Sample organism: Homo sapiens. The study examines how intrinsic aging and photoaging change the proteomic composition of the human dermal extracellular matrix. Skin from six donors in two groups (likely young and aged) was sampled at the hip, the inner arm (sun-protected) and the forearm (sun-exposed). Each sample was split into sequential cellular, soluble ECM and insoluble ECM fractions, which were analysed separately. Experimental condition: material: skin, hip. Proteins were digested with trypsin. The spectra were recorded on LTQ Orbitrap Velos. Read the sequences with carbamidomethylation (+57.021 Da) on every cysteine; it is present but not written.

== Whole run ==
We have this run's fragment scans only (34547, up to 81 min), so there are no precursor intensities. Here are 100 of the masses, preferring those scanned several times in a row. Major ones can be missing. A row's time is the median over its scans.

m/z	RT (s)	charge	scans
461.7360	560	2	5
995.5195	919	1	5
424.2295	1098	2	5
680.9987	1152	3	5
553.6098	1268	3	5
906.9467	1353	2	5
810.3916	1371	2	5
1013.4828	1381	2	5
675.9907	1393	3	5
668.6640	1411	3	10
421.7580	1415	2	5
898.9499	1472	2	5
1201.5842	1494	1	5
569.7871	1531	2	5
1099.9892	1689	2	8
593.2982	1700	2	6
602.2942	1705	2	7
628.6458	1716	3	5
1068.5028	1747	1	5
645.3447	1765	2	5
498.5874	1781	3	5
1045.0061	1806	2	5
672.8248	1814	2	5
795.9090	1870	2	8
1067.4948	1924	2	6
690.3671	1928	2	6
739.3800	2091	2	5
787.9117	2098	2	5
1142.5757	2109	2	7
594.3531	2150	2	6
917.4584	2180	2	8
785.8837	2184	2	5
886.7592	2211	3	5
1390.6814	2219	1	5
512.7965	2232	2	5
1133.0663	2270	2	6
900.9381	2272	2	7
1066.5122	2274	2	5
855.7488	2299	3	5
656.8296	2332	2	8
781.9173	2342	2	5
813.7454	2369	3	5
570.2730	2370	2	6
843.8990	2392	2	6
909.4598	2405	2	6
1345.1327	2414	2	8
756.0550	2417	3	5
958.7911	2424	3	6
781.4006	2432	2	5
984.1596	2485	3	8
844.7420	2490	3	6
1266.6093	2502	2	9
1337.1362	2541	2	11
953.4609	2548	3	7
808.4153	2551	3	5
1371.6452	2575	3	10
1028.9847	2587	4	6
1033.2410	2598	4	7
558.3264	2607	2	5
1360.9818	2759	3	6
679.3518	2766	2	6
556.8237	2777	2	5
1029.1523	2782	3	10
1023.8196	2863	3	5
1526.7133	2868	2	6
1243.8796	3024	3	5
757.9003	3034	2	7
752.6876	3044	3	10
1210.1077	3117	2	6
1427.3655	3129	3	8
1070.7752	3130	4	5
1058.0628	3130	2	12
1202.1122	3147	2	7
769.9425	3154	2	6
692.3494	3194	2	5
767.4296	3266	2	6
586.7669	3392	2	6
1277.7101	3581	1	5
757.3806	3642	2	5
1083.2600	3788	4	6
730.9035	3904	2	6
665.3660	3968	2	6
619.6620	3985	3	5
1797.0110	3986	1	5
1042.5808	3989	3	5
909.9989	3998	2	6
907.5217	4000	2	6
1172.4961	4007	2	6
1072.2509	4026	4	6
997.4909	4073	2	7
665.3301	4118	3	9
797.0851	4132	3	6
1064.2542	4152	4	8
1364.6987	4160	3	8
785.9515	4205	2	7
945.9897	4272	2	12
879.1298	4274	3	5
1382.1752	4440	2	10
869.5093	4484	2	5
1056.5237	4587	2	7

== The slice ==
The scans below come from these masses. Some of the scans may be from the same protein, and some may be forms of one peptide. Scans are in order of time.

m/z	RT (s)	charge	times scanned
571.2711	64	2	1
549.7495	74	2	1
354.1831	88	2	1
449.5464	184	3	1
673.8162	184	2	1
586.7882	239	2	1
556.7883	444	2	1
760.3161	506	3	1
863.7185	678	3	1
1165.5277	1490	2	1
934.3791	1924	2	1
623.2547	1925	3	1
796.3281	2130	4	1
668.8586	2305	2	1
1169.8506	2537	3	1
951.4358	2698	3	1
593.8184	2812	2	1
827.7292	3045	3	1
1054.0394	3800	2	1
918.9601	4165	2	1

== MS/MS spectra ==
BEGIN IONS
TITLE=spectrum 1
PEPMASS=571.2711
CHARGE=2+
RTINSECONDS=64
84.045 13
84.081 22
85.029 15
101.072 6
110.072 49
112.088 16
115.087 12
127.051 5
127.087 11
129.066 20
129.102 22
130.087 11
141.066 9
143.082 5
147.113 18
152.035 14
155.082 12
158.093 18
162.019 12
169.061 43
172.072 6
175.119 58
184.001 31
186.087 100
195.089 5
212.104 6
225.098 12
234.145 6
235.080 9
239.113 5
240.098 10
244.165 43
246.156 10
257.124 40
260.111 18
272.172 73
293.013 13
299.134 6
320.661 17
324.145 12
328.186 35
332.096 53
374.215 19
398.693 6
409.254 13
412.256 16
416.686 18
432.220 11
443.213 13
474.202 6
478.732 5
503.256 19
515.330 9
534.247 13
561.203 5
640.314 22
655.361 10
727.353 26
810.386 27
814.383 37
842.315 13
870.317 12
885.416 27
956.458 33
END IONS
Best candidate: GQAASSHEQAR, 0.99
Peak identities: [(175.119, "y1"), (246.156, "y2"), (374.215, "y3"), (503.256, "y4"), (640.314, "y5"), (320.661, "y5++"), (727.353, "y6"), (814.383, "y7"), (885.416, "y8"), (443.213, "y8++"), (956.458, "y9"), (478.732, "y9++"), (186.087, "b2"), (257.124, "b3"), (398.693, "y7-H2O++"), (534.247, "y10-NH3++"), (169.061, "b2-NH3"), (239.113, "b3-H2O"), (240.098, "b3-NH3"), (158.093, "a2"), (115.087, "internal-AA-CO"), (143.082, "internal-AA"), (225.098, "internal-SH"), (84.045, "imm E-H2O"), (101.072, "imm Q"), (110.072, "imm H"), (112.088, "imm R-NH3")]

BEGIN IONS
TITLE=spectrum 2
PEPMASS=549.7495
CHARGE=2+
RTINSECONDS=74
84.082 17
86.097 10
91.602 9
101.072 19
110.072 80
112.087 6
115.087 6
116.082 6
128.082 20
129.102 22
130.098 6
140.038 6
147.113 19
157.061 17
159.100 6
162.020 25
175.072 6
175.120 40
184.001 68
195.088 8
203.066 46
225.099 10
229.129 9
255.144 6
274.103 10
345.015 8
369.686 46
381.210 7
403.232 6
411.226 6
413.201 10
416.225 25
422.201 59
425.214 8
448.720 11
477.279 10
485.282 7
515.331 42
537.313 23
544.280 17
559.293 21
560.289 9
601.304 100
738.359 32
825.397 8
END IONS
Best candidate: SDASHGQSGPR, 0.99
Peak identities: [(175.120, "y1"), (416.225, "y4"), (544.280, "y5"), (601.304, "y6"), (738.359, "y7"), (369.686, "y7++"), (825.397, "y8"), (413.201, "y8++"), (448.720, "y9++"), (203.066, "b2"), (274.103, "b3"), (255.144, "y2-NH3"), (175.072, "a2"), (195.088, "internal-HG"), (225.099, "internal-SH"), (101.072, "imm Q"), (110.072, "imm H"), (112.087, "imm R-NH3")]

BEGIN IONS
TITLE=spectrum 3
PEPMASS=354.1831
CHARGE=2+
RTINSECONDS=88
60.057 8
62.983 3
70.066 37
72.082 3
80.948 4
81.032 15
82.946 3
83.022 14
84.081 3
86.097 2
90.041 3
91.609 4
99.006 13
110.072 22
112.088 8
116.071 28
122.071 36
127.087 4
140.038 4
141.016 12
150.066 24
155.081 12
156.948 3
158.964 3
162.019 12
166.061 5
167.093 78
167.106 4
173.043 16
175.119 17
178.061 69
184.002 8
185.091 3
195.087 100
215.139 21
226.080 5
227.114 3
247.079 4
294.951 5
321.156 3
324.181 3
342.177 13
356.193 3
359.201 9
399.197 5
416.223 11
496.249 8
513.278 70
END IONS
Best candidate: GHPGPSR, 0.95
Peak identities: [(175.119, "y1"), (359.201, "y3"), (416.223, "y4"), (513.278, "y5"), (195.087, "b2"), (342.177, "y3-NH3"), (399.197, "y4-NH3"), (496.249, "y5-NH3"), (167.093, "a2"), (127.087, "internal-PG-CO"), (155.081, "internal-PG"), (185.091, "internal-PS"), (70.066, "imm P"), (110.072, "imm H"), (112.088, "imm R-NH3")]

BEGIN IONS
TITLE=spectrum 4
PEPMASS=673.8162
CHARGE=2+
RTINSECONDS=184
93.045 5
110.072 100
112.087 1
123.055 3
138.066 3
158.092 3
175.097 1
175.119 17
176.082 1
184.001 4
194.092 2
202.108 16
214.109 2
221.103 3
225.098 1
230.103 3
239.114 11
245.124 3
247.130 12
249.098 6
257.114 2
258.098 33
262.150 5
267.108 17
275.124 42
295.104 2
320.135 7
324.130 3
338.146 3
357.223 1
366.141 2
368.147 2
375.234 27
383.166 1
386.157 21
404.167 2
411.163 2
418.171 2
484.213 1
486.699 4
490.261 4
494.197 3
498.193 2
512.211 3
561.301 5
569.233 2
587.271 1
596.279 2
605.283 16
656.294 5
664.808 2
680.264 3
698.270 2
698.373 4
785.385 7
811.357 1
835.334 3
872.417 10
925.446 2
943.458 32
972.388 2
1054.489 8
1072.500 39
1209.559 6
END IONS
Best candidate: HHEASSHADISR, 0.99
Peak identities: [(175.119, "y1"), (262.150, "y2"), (375.234, "y3"), (490.261, "y4"), (561.301, "y5"), (785.385, "y7"), (872.417, "y8"), (943.458, "y9"), (1072.500, "y10"), (1209.559, "y11"), (605.283, "y11++"), (275.124, "b2"), (404.167, "b3"), (972.388, "b9"), (486.699, "b9++"), (158.092, "y1-NH3"), (245.124, "y2-NH3"), (357.223, "y3-H2O"), (925.446, "y9-H2O"), (1054.489, "y10-H2O"), (596.279, "y11-H2O++"), (257.114, "b2-H2O"), (386.157, "b3-H2O"), (247.130, "a2"), (664.808, "precursor-H2O++"), (225.098, "internal-SH"), (239.114, "internal-HE-CO"), (249.098, "internal-HE-H2O"), (267.108, "internal-HE"), (320.135, "internal-HEA-H2O"), (324.130, "internal-HAD"), (338.146, "internal-HEA"), (383.166, "internal-ASSH"), (411.163, "internal-SHAD"), (110.072, "imm H"), (112.087, "imm R-NH3")]

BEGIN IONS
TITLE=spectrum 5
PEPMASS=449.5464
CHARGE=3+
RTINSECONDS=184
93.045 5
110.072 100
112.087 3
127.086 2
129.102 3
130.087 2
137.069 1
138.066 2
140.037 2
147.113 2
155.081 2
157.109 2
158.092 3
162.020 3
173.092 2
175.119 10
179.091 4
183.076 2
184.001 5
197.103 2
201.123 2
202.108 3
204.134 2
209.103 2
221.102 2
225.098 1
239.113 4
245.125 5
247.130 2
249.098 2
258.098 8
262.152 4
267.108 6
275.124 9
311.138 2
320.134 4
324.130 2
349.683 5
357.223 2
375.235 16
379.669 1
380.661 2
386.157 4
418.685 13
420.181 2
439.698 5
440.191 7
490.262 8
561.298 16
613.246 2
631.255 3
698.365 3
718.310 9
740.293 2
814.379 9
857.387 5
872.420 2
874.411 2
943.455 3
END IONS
The same neutral mass as scan 4, at another charge and at about the same time. Recurring here: scan 4's b2, y1, y2, y3, y4, y5, y8 and y9.
Best candidate: HHEASSHADISR, 0.99
Peak identities: [(175.119, "y1"), (262.152, "y2"), (375.235, "y3"), (490.262, "y4"), (561.298, "y5"), (698.365, "y6"), (349.683, "y6++"), (872.420, "y8"), (943.455, "y9"), (275.124, "b2"), (138.066, "b2++"), (157.109, "y1-H2O"), (158.092, "y1-NH3"), (245.125, "y2-NH3"), (357.223, "y3-H2O"), (386.157, "b3-H2O"), (631.255, "b6-H2O"), (420.181, "b8-H2O++"), (247.130, "a2"), (197.103, "internal-SH-CO"), (201.123, "internal-IS"), (209.103, "internal-HA"), (225.098, "internal-SH"), (239.113, "internal-HE-CO"), (249.098, "internal-HE-H2O"), (267.108, "internal-HE"), (324.130, "internal-HAD"), (110.072, "imm H"), (112.087, "imm R-NH3")]

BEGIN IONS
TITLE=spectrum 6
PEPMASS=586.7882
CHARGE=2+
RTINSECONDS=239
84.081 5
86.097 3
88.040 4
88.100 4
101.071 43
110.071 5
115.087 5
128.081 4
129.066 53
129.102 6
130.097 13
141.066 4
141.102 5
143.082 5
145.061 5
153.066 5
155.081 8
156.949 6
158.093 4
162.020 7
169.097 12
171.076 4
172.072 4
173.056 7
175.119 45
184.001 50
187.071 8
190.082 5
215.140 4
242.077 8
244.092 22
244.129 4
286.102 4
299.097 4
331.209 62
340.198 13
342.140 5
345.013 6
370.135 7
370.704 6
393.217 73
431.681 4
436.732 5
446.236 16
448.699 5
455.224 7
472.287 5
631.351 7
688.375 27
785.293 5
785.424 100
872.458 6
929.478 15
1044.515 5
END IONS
Best candidate: QDGSEWVVPR, 0.98
Peak identities: [(175.119, "y1"), (785.424, "y6"), (393.217, "y6++"), (872.458, "y7"), (436.732, "y7++"), (929.478, "y8"), (1044.515, "y9"), (244.092, "b2"), (158.093, "y1-NH3"), (370.135, "b4-H2O"), (101.071, "a1"), (145.061, "internal-GS"), (173.056, "internal-DG"), (88.040, "imm D")]

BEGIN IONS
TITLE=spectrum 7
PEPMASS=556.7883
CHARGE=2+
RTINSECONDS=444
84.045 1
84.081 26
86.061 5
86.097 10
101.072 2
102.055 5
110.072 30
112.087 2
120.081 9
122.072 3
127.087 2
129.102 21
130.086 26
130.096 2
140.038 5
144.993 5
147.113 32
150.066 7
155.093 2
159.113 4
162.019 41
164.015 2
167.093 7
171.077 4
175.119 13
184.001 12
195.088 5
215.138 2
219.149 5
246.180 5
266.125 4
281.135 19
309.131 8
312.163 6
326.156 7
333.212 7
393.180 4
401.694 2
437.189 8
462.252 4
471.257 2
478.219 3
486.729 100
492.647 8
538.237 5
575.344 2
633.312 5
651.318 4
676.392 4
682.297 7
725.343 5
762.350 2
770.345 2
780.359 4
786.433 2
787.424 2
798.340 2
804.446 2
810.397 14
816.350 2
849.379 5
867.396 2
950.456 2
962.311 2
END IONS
Best candidate: GGGHQTLESVK, 0.99
Peak identities: [(147.113, "y1"), (246.180, "y2"), (333.212, "y3"), (462.252, "y4"), (575.344, "y5"), (676.392, "y6"), (804.446, "y7"), (471.257, "y8++"), (309.131, "b4"), (437.189, "b5"), (538.237, "b6"), (651.318, "b7"), (780.359, "b8"), (867.396, "b9"), (129.102, "y1-H2O"), (130.086, "y1-NH3"), (786.433, "y7-H2O"), (787.424, "y7-NH3"), (633.312, "b7-H2O"), (762.350, "b8-H2O"), (849.379, "b9-H2O"), (281.135, "a4"), (84.045, "imm E-H2O"), (84.081, "imm K-NH3"), (86.097, "imm L/I"), (101.072, "imm Q"), (102.055, "imm E"), (110.072, "imm H")]

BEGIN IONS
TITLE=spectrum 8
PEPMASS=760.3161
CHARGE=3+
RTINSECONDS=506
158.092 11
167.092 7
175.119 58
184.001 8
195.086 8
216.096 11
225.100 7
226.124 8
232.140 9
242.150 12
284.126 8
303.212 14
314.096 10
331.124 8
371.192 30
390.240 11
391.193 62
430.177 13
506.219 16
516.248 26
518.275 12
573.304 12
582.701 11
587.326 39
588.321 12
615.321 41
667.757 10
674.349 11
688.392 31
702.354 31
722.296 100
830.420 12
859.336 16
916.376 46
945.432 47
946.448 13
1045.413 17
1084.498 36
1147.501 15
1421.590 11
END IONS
Best candidate: RQGSSVSQDSDSEGHSEDSER, 0.99
Peak identities: [(175.119, "y1"), (391.193, "y3"), (506.219, "y4"), (722.296, "y6"), (430.177, "y7++"), (916.376, "y8"), (1045.413, "y9"), (667.757, "y12++"), (516.248, "b5"), (615.321, "b6"), (702.354, "b7"), (830.420, "b8"), (945.432, "b9"), (1147.501, "b11"), (158.092, "y1-NH3"), (587.326, "a6"), (167.092, "internal-GH-CO"), (195.086, "internal-GH"), (216.096, "internal-SQ"), (225.100, "internal-HS"), (331.124, "internal-SQD")]

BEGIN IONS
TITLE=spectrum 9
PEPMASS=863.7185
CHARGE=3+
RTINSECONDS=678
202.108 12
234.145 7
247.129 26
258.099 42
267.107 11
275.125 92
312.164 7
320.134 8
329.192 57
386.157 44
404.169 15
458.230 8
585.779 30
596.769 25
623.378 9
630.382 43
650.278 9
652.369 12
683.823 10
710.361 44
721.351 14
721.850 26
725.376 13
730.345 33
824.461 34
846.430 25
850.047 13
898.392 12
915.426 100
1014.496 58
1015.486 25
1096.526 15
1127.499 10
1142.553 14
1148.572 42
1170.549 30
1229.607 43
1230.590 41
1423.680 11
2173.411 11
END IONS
Best candidate: HHEASSRADSSGHSQVGQGQSEGPR selected as M+1, 0.75; or HHEASSRADSSGHSQ[+0.9840]VGQGQSEGPR, 0.10
Peak identities, assuming the first: [(329.192, "y3"), (458.230, "y4"), (730.345, "y7"), (915.426, "y9"), (1014.496, "y10"), (1142.553, "y11"), (683.823, "y13++"), (1423.680, "y14"), (275.125, "b2"), (404.169, "b3"), (312.164, "y3-NH3"), (898.392, "y9-NH3"), (386.157, "b3-H2O"), (247.129, "a2"), (267.107, "internal-HE")]

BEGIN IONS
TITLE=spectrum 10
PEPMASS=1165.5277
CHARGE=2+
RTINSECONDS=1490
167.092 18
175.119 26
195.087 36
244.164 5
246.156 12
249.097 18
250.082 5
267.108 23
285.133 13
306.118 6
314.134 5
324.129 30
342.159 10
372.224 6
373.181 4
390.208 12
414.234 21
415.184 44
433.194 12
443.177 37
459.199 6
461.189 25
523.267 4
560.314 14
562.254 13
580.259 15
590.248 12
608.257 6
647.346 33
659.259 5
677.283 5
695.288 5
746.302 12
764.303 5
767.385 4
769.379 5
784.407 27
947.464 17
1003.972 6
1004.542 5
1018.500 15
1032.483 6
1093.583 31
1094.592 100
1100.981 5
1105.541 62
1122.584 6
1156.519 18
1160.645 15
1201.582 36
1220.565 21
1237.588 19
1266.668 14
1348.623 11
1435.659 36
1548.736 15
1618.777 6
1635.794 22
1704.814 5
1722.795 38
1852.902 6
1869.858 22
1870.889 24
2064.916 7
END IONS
Best candidate: EHGHFSSLSQDSAYHSGIQSR, 0.99
Peak identities: [(175.119, "y1"), (390.208, "y3"), (560.314, "y5"), (647.346, "y6"), (784.407, "y7"), (947.464, "y8"), (1018.500, "y9"), (1105.541, "y10"), (1220.565, "y11"), (1348.623, "y12"), (1435.659, "y13"), (1548.736, "y14"), (1635.794, "y15"), (1722.795, "y16"), (1869.858, "y17"), (1003.972, "y18++"), (1032.483, "y19++"), (267.108, "b2"), (324.129, "b3"), (461.189, "b4"), (608.257, "b5"), (695.288, "b6"), (373.181, "y3-NH3"), (767.385, "y7-NH3"), (1704.814, "y16-H2O"), (249.097, "b2-H2O"), (306.118, "b3-H2O"), (443.177, "b4-H2O"), (590.248, "b5-H2O"), (677.283, "b6-H2O"), (764.303, "b7-H2O"), (433.194, "a4"), (580.259, "a5"), (1156.519, "precursor-H2O++"), (167.092, "internal-HG-CO"), (195.087, "internal-HG"), (285.133, "internal-HF"), (342.159, "internal-GHF"), (459.199, "internal-HFSS")]

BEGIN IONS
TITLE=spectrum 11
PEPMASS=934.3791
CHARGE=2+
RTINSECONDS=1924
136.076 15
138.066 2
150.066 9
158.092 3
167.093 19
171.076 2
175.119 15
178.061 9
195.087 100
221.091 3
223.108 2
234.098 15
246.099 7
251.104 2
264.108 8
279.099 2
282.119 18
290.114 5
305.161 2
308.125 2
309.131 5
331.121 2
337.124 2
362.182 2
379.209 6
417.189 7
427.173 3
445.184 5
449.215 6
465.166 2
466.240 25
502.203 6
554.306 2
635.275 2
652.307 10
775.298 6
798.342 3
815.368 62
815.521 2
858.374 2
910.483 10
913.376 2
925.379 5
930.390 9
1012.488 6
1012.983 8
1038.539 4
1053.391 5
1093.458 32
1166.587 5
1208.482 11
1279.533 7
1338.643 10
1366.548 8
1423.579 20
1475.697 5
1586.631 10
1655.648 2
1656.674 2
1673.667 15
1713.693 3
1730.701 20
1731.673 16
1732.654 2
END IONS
Best candidate: HGSYGSADYDYGESGFR, 0.99
Peak identities: [(175.119, "y1"), (379.209, "y3"), (466.240, "y4"), (652.307, "y6"), (815.368, "y7"), (930.390, "y8"), (1093.458, "y9"), (1208.482, "y10"), (1279.533, "y11"), (1366.548, "y12"), (1423.579, "y13"), (1586.631, "y14"), (1673.667, "y15"), (1730.701, "y16"), (195.087, "b2"), (282.119, "b3"), (445.184, "b4"), (502.203, "b5"), (775.298, "b8"), (1053.391, "b10"), (158.092, "y1-NH3"), (305.161, "y2-NH3"), (362.182, "y3-NH3"), (449.215, "y4-NH3"), (635.275, "y6-NH3"), (798.342, "y7-NH3"), (913.376, "y8-NH3"), (1655.648, "y15-H2O"), (264.108, "b3-H2O"), (427.173, "b4-H2O"), (167.093, "a2"), (417.189, "a4"), (925.379, "precursor-H2O++"), (221.091, "internal-YG"), (223.108, "internal-SY-CO"), (251.104, "internal-SY"), (279.099, "internal-DY"), (290.114, "internal-GSY-H2O"), (308.125, "internal-GSY"), (136.076, "imm Y")]

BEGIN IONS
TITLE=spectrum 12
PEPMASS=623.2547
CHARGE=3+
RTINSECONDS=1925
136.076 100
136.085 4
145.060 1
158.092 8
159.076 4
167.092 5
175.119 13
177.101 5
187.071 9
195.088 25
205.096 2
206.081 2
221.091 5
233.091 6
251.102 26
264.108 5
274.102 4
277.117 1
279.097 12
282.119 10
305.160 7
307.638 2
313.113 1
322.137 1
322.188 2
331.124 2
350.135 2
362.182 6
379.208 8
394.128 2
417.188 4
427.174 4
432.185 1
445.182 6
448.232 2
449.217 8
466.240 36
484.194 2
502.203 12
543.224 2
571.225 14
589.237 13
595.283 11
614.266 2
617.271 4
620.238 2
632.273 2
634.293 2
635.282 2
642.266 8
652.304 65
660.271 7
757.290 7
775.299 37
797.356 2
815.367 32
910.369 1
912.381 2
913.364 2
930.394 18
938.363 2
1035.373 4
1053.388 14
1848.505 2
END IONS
The same neutral mass as scan 11, in a different charge state and at about the same time. Recurring here: scan 11's b8, b10, y1, y3, y4, y6, y7 and y8.
Best candidate: HGSYGSADYDYGESGFR, 0.99
Peak identities: [(175.119, "y1"), (322.188, "y2"), (379.208, "y3"), (466.240, "y4"), (595.283, "y5"), (652.304, "y6"), (815.367, "y7"), (930.394, "y8"), (195.088, "b2"), (282.119, "b3"), (445.182, "b4"), (502.203, "b5"), (589.237, "b6"), (660.271, "b7"), (775.299, "b8"), (938.363, "b9"), (1053.388, "b10"), (158.092, "y1-NH3"), (305.160, "y2-NH3"), (362.182, "y3-NH3"), (448.232, "y4-H2O"), (449.217, "y4-NH3"), (634.293, "y6-H2O"), (635.282, "y6-NH3"), (797.356, "y7-H2O"), (912.381, "y8-H2O"), (913.364, "y8-NH3"), (264.108, "b3-H2O"), (427.174, "b4-H2O"), (484.194, "b5-H2O"), (571.225, "b6-H2O"), (642.266, "b7-H2O"), (757.290, "b8-H2O"), (1035.373, "b10-H2O"), (167.092, "a2"), (417.188, "a4"), (910.369, "a9"), (145.060, "internal-GS"), (159.076, "internal-SA"), (177.101, "internal-GF-CO"), (187.071, "internal-AD"), (205.096, "internal-GF"), (221.091, "internal-YG"), (233.091, "internal-SY-H2O"), (251.102, "internal-SY"), (274.102, "internal-SAD"), (279.097, "internal-DY"), (331.124, "internal-GSAD"), (350.135, "internal-ADY"), (136.076, "imm Y")]

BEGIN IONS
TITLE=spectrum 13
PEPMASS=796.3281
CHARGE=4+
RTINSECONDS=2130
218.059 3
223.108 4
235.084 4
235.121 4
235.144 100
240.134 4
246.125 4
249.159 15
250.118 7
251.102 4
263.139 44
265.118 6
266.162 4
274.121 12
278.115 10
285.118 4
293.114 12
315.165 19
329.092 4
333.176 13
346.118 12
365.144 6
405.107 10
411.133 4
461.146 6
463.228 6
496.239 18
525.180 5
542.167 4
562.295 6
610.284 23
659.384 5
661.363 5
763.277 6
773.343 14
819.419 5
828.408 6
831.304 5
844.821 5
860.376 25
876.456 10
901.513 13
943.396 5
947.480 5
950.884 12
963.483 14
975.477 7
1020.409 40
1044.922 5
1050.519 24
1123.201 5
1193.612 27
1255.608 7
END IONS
Best candidate: VYLCGQDEEHKHCEDYVCSYNYEGK, 0.90
Peak identities: [(333.176, "y3"), (496.239, "y4"), (610.284, "y5"), (773.343, "y6"), (860.376, "y7"), (1020.409, "y8"), (1044.922, "y16++"), (263.139, "b2"), (950.884, "b15++"), (315.165, "y3-H2O"), (235.144, "a2"), (218.059, "internal-CG"), (223.108, "internal-SY-CO"), (246.125, "internal-LC-CO"), (250.118, "internal-YN-CO"), (251.102, "internal-SY"), (265.118, "internal-YE-CO"), (266.162, "internal-HK"), (274.121, "internal-LC"), (278.115, "internal-YN"), (293.114, "internal-YE"), (346.118, "internal-CGQ"), (365.144, "internal-SYN"), (405.107, "internal-CED"), (411.133, "internal-CSY"), (461.146, "internal-CGQD"), (542.167, "internal-HCED")]

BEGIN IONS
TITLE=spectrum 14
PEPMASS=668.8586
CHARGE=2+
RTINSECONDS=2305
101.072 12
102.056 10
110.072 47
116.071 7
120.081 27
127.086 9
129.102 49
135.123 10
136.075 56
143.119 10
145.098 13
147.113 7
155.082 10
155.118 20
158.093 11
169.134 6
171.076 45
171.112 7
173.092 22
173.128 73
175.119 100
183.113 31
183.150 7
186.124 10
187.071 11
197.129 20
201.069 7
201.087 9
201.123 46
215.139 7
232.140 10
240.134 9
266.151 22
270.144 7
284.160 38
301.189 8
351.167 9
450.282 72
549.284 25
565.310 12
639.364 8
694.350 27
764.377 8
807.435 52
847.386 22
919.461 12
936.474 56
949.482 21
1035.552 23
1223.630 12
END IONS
Best candidate: ISTVELEDFKR, 0.99
Peak identities: [(175.119, "y1"), (450.282, "y3"), (565.310, "y4"), (694.350, "y5"), (807.435, "y6"), (936.474, "y7"), (1035.552, "y8"), (1223.630, "y10"), (201.123, "b2"), (158.093, "y1-NH3"), (183.113, "b2-H2O"), (284.160, "b3-H2O"), (173.128, "a2"), (102.056, "imm E"), (120.081, "imm F")]

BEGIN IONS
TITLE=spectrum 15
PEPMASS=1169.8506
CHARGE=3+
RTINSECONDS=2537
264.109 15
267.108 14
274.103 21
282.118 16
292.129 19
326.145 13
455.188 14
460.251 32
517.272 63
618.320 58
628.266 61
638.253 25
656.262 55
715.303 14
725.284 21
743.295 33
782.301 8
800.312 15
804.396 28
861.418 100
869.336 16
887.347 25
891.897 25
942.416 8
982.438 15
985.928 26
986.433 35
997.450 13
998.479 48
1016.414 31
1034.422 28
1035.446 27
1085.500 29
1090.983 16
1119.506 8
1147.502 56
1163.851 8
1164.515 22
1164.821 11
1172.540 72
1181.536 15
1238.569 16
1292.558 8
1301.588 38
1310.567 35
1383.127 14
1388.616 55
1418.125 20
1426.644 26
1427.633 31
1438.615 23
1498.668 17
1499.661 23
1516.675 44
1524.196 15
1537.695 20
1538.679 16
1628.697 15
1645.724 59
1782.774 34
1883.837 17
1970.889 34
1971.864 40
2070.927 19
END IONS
Best candidate: SGETSGHSGSFLYQVSTHEQSESSHGWTGPSTR, 0.99
Peak identities: [(460.251, "y4"), (517.272, "y5"), (618.320, "y6"), (804.396, "y7"), (861.418, "y8"), (998.479, "y9"), (1085.500, "y10"), (1172.540, "y11"), (1301.588, "y12"), (1388.616, "y13"), (1516.675, "y14"), (1645.724, "y15"), (1782.774, "y16"), (891.897, "y16++"), (1883.837, "y17"), (942.416, "y17++"), (985.928, "y18++"), (1383.127, "y25++"), (1426.644, "y26++"), (274.103, "b3"), (656.262, "b7"), (743.295, "b8"), (800.312, "b9"), (887.347, "b10"), (1034.422, "b11"), (1147.502, "b12"), (1310.567, "b13"), (1438.615, "b14"), (1537.695, "b15"), (1498.668, "y14-H2O"), (1499.661, "y14-NH3"), (1628.697, "y15-NH3"), (1090.983, "y20-NH3++"), (1418.125, "y26-NH3++"), (638.253, "b7-H2O"), (725.284, "b8-H2O"), (782.301, "b9-H2O"), (869.336, "b10-H2O"), (1016.414, "b11-H2O"), (1292.558, "b13-H2O"), (628.266, "a7"), (715.303, "a8"), (1119.506, "a12"), (1163.851, "precursor-H2O+++"), (264.109, "internal-SGH-H2O"), (267.108, "internal-HE"), (282.118, "internal-SGH"), (292.129, "internal-YQ"), (326.145, "internal-STH"), (455.188, "internal-STHE"), (986.433, "y18++ isotope")]

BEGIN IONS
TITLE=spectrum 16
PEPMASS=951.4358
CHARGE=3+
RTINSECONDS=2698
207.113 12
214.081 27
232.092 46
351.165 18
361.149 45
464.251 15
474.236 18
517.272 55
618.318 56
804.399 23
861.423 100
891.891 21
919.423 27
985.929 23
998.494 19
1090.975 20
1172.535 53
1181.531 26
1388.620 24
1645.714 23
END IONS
Relative to scan 15, the neutral mass is about 655.24 Da lighter. Recurring here: scan 15's y6, y7, y8, y11, y13, y15, y16++ and y18++.
Best candidate: SGSFLYQVSTHEQSESSHGWTGPSTR, 0.90
Peak identities: [(517.272, "y5"), (618.318, "y6"), (804.399, "y7"), (861.423, "y8"), (1172.535, "y11"), (1388.620, "y13"), (1645.714, "y15"), (891.891, "y16++"), (985.929, "y18++"), (232.092, "b3"), (1090.975, "y20-NH3++"), (214.081, "b3-H2O"), (361.149, "b4-H2O"), (474.236, "b5-H2O")]

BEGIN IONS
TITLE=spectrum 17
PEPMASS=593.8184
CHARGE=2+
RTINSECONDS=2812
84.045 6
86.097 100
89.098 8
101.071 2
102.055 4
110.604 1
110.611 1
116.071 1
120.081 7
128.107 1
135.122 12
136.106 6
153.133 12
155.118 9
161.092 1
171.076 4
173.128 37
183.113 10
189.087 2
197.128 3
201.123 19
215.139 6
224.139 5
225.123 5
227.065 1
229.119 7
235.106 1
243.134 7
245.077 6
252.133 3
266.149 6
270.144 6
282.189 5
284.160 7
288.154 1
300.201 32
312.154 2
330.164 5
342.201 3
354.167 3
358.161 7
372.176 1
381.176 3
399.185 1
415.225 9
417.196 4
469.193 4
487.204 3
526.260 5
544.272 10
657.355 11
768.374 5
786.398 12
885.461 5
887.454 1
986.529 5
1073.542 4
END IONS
Relative to scan 14, this peptide measures about 150.08 Da lighter. Recurring here: scan 14's b2. Shifted by that mass: that scan's y3 to 300.201 (y2 here), y4 to 415.225 (y3 here), y5 to 544.272 (y4 here), y6 to 657.355 (y5 here), y7 to 786.398 (y6 here).
Best candidate: ISTVELEDFK[+6.0201], 0.99
Peak identities: [(153.133, "y1"), (300.201, "y2"), (415.225, "y3"), (544.272, "y4"), (657.355, "y5"), (786.398, "y6"), (885.461, "y7"), (1073.542, "y9"), (201.123, "b2"), (135.122, "y1-H2O"), (136.106, "y1-NH3"), (282.189, "y2-H2O"), (526.260, "y4-H2O"), (183.113, "b2-H2O"), (284.160, "b3-H2O"), (173.128, "a2"), (161.092, "internal-ST-CO"), (171.076, "internal-ST-H2O"), (189.087, "internal-ST"), (215.139, "internal-EL-CO"), (225.123, "internal-EL-H2O"), (227.065, "internal-ED-H2O"), (229.119, "internal-VE"), (243.134, "internal-EL"), (245.077, "internal-ED"), (270.144, "internal-STV-H2O"), (288.154, "internal-STV"), (312.154, "internal-TVE-H2O"), (330.164, "internal-TVE"), (342.201, "internal-VEL"), (354.167, "internal-ELE-H2O"), (358.161, "internal-LED"), (372.176, "internal-ELE"), (417.196, "internal-STVE"), (487.204, "internal-ELED"), (84.045, "imm E-H2O"), (86.097, "imm L/I"), (102.055, "imm E"), (120.081, "imm F")]

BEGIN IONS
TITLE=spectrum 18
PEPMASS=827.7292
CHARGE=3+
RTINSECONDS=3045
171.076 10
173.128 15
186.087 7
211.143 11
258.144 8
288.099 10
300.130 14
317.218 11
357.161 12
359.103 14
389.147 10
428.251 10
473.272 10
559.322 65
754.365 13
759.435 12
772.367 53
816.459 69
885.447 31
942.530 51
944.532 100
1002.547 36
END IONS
Best candidate: LPMQTSNICDTSMSVGTVGGQGIK, 0.90
Peak identities: [(317.218, "y3"), (559.322, "y6"), (759.435, "y8"), (816.459, "y9"), (1002.547, "y11"), (211.143, "b2"), (772.367, "b7"), (885.447, "b8"), (428.251, "y4-NH3"), (754.365, "b7-H2O"), (186.087, "internal-GQ"), (258.144, "internal-VGT"), (300.130, "internal-GGQG"), (357.161, "internal-PMQ"), (389.147, "internal-ICD")]

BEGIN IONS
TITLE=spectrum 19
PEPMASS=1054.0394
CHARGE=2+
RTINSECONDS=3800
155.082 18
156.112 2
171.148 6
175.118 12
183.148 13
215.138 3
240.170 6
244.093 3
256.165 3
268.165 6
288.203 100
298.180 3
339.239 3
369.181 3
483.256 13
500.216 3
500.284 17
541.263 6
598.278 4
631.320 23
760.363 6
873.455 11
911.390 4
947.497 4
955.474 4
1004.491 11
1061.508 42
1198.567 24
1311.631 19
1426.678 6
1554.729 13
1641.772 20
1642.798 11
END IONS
Best candidate: VVGPISGADLHGMLEMPDLR, 0.99
Peak identities: [(175.118, "y1"), (288.203, "y2"), (500.284, "y4"), (631.320, "y5"), (760.363, "y6"), (873.455, "y7"), (1004.491, "y8"), (1061.508, "y9"), (1198.567, "y10"), (1311.631, "y11"), (1426.678, "y12"), (1554.729, "y14"), (1641.772, "y15"), (256.165, "b3"), (483.256, "y4-NH3"), (171.148, "a2"), (155.082, "internal-GP"), (244.093, "internal-GAD"), (268.165, "internal-GPI"), (541.263, "internal-PISGAD")]

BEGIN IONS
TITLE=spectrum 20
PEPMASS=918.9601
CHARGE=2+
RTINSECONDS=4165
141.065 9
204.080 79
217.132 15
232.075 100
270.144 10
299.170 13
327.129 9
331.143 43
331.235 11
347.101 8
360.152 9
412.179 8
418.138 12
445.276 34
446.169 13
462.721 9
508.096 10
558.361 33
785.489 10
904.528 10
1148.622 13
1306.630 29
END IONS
Best candidate: CAVDAATAYENILNAIK, 0.99
Peak identities: [(331.235, "y3"), (445.276, "y4"), (558.361, "y5"), (785.489, "y7"), (1148.622, "y10"), (232.075, "b2"), (331.143, "b3"), (446.169, "b4"), (204.080, "a2"), (299.170, "internal-LNA")]

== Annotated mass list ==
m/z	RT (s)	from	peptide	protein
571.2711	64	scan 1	GQAASSHEQAR	FLG
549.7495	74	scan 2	SDASHGQSGPR	FLG
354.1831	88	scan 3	GHPGPSR	FLG
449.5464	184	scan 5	HHEASSHADISR	FLG
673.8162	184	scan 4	HHEASSHADISR	FLG
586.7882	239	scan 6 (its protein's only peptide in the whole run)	QDGSEWVVPR	CECR9 (rests on one peptide)
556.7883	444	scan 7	GGGHQTLESVK	DSC1
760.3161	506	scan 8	RQGSSVSQDSDSEGHSEDSER	FLG
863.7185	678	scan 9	HHEASSRADSSGHSQVGQGQSEGPR selected as M+1 (uncertain)	FLG
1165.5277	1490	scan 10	EHGHFSSLSQDSAYHSGIQSR	FLG
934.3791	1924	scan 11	HGSYGSADYDYGESGFR	FLG
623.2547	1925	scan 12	HGSYGSADYDYGESGFR	FLG
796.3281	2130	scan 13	VYLCGQDEEHKHCEDYVCSYNYEGK	DSC1
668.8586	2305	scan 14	ISTVELEDFKR	ASPN
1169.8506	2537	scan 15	SGETSGHSGSFLYQVSTHEQSESSHGWTGPSTR	FLG
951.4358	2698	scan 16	SGSFLYQVSTHEQSESSHGWTGPSTR	FLG
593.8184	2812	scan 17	ISTVELEDFK[+6.0201]	ASPN
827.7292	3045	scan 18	LPMQTSNICDTSMSVGTVGGQGIK	DSC1
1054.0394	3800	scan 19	VVGPISGADLHGMLEMPDLR	DSG1
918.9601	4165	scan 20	CAVDAATAYENILNAIK	LAMA3

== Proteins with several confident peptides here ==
- Scans 1, 2, 3, 4, 5, 8, 9, 10, 11, 12, 15 and 16: 10 peptides of Filaggrin (FLG, P20930). These scans cover residues 691-701, 913-924, 941-961, 1528-1538, 2140-2146, 2534-2558, 2728-2760, 3927-3947 and 3976-3992 of its 4061 residues.
- Scans 7, 13 and 18: 3 peptides of Desmocollin-1 (DSC1, Q08554). These scans cover residues 752-775, 794-804 and 831-855 of its 894 residues.
- Scans 14 and 17: 2 peptides of Asporin (ASPN, Q9BXN1). These scans cover residues 253-263 of its 380 residues.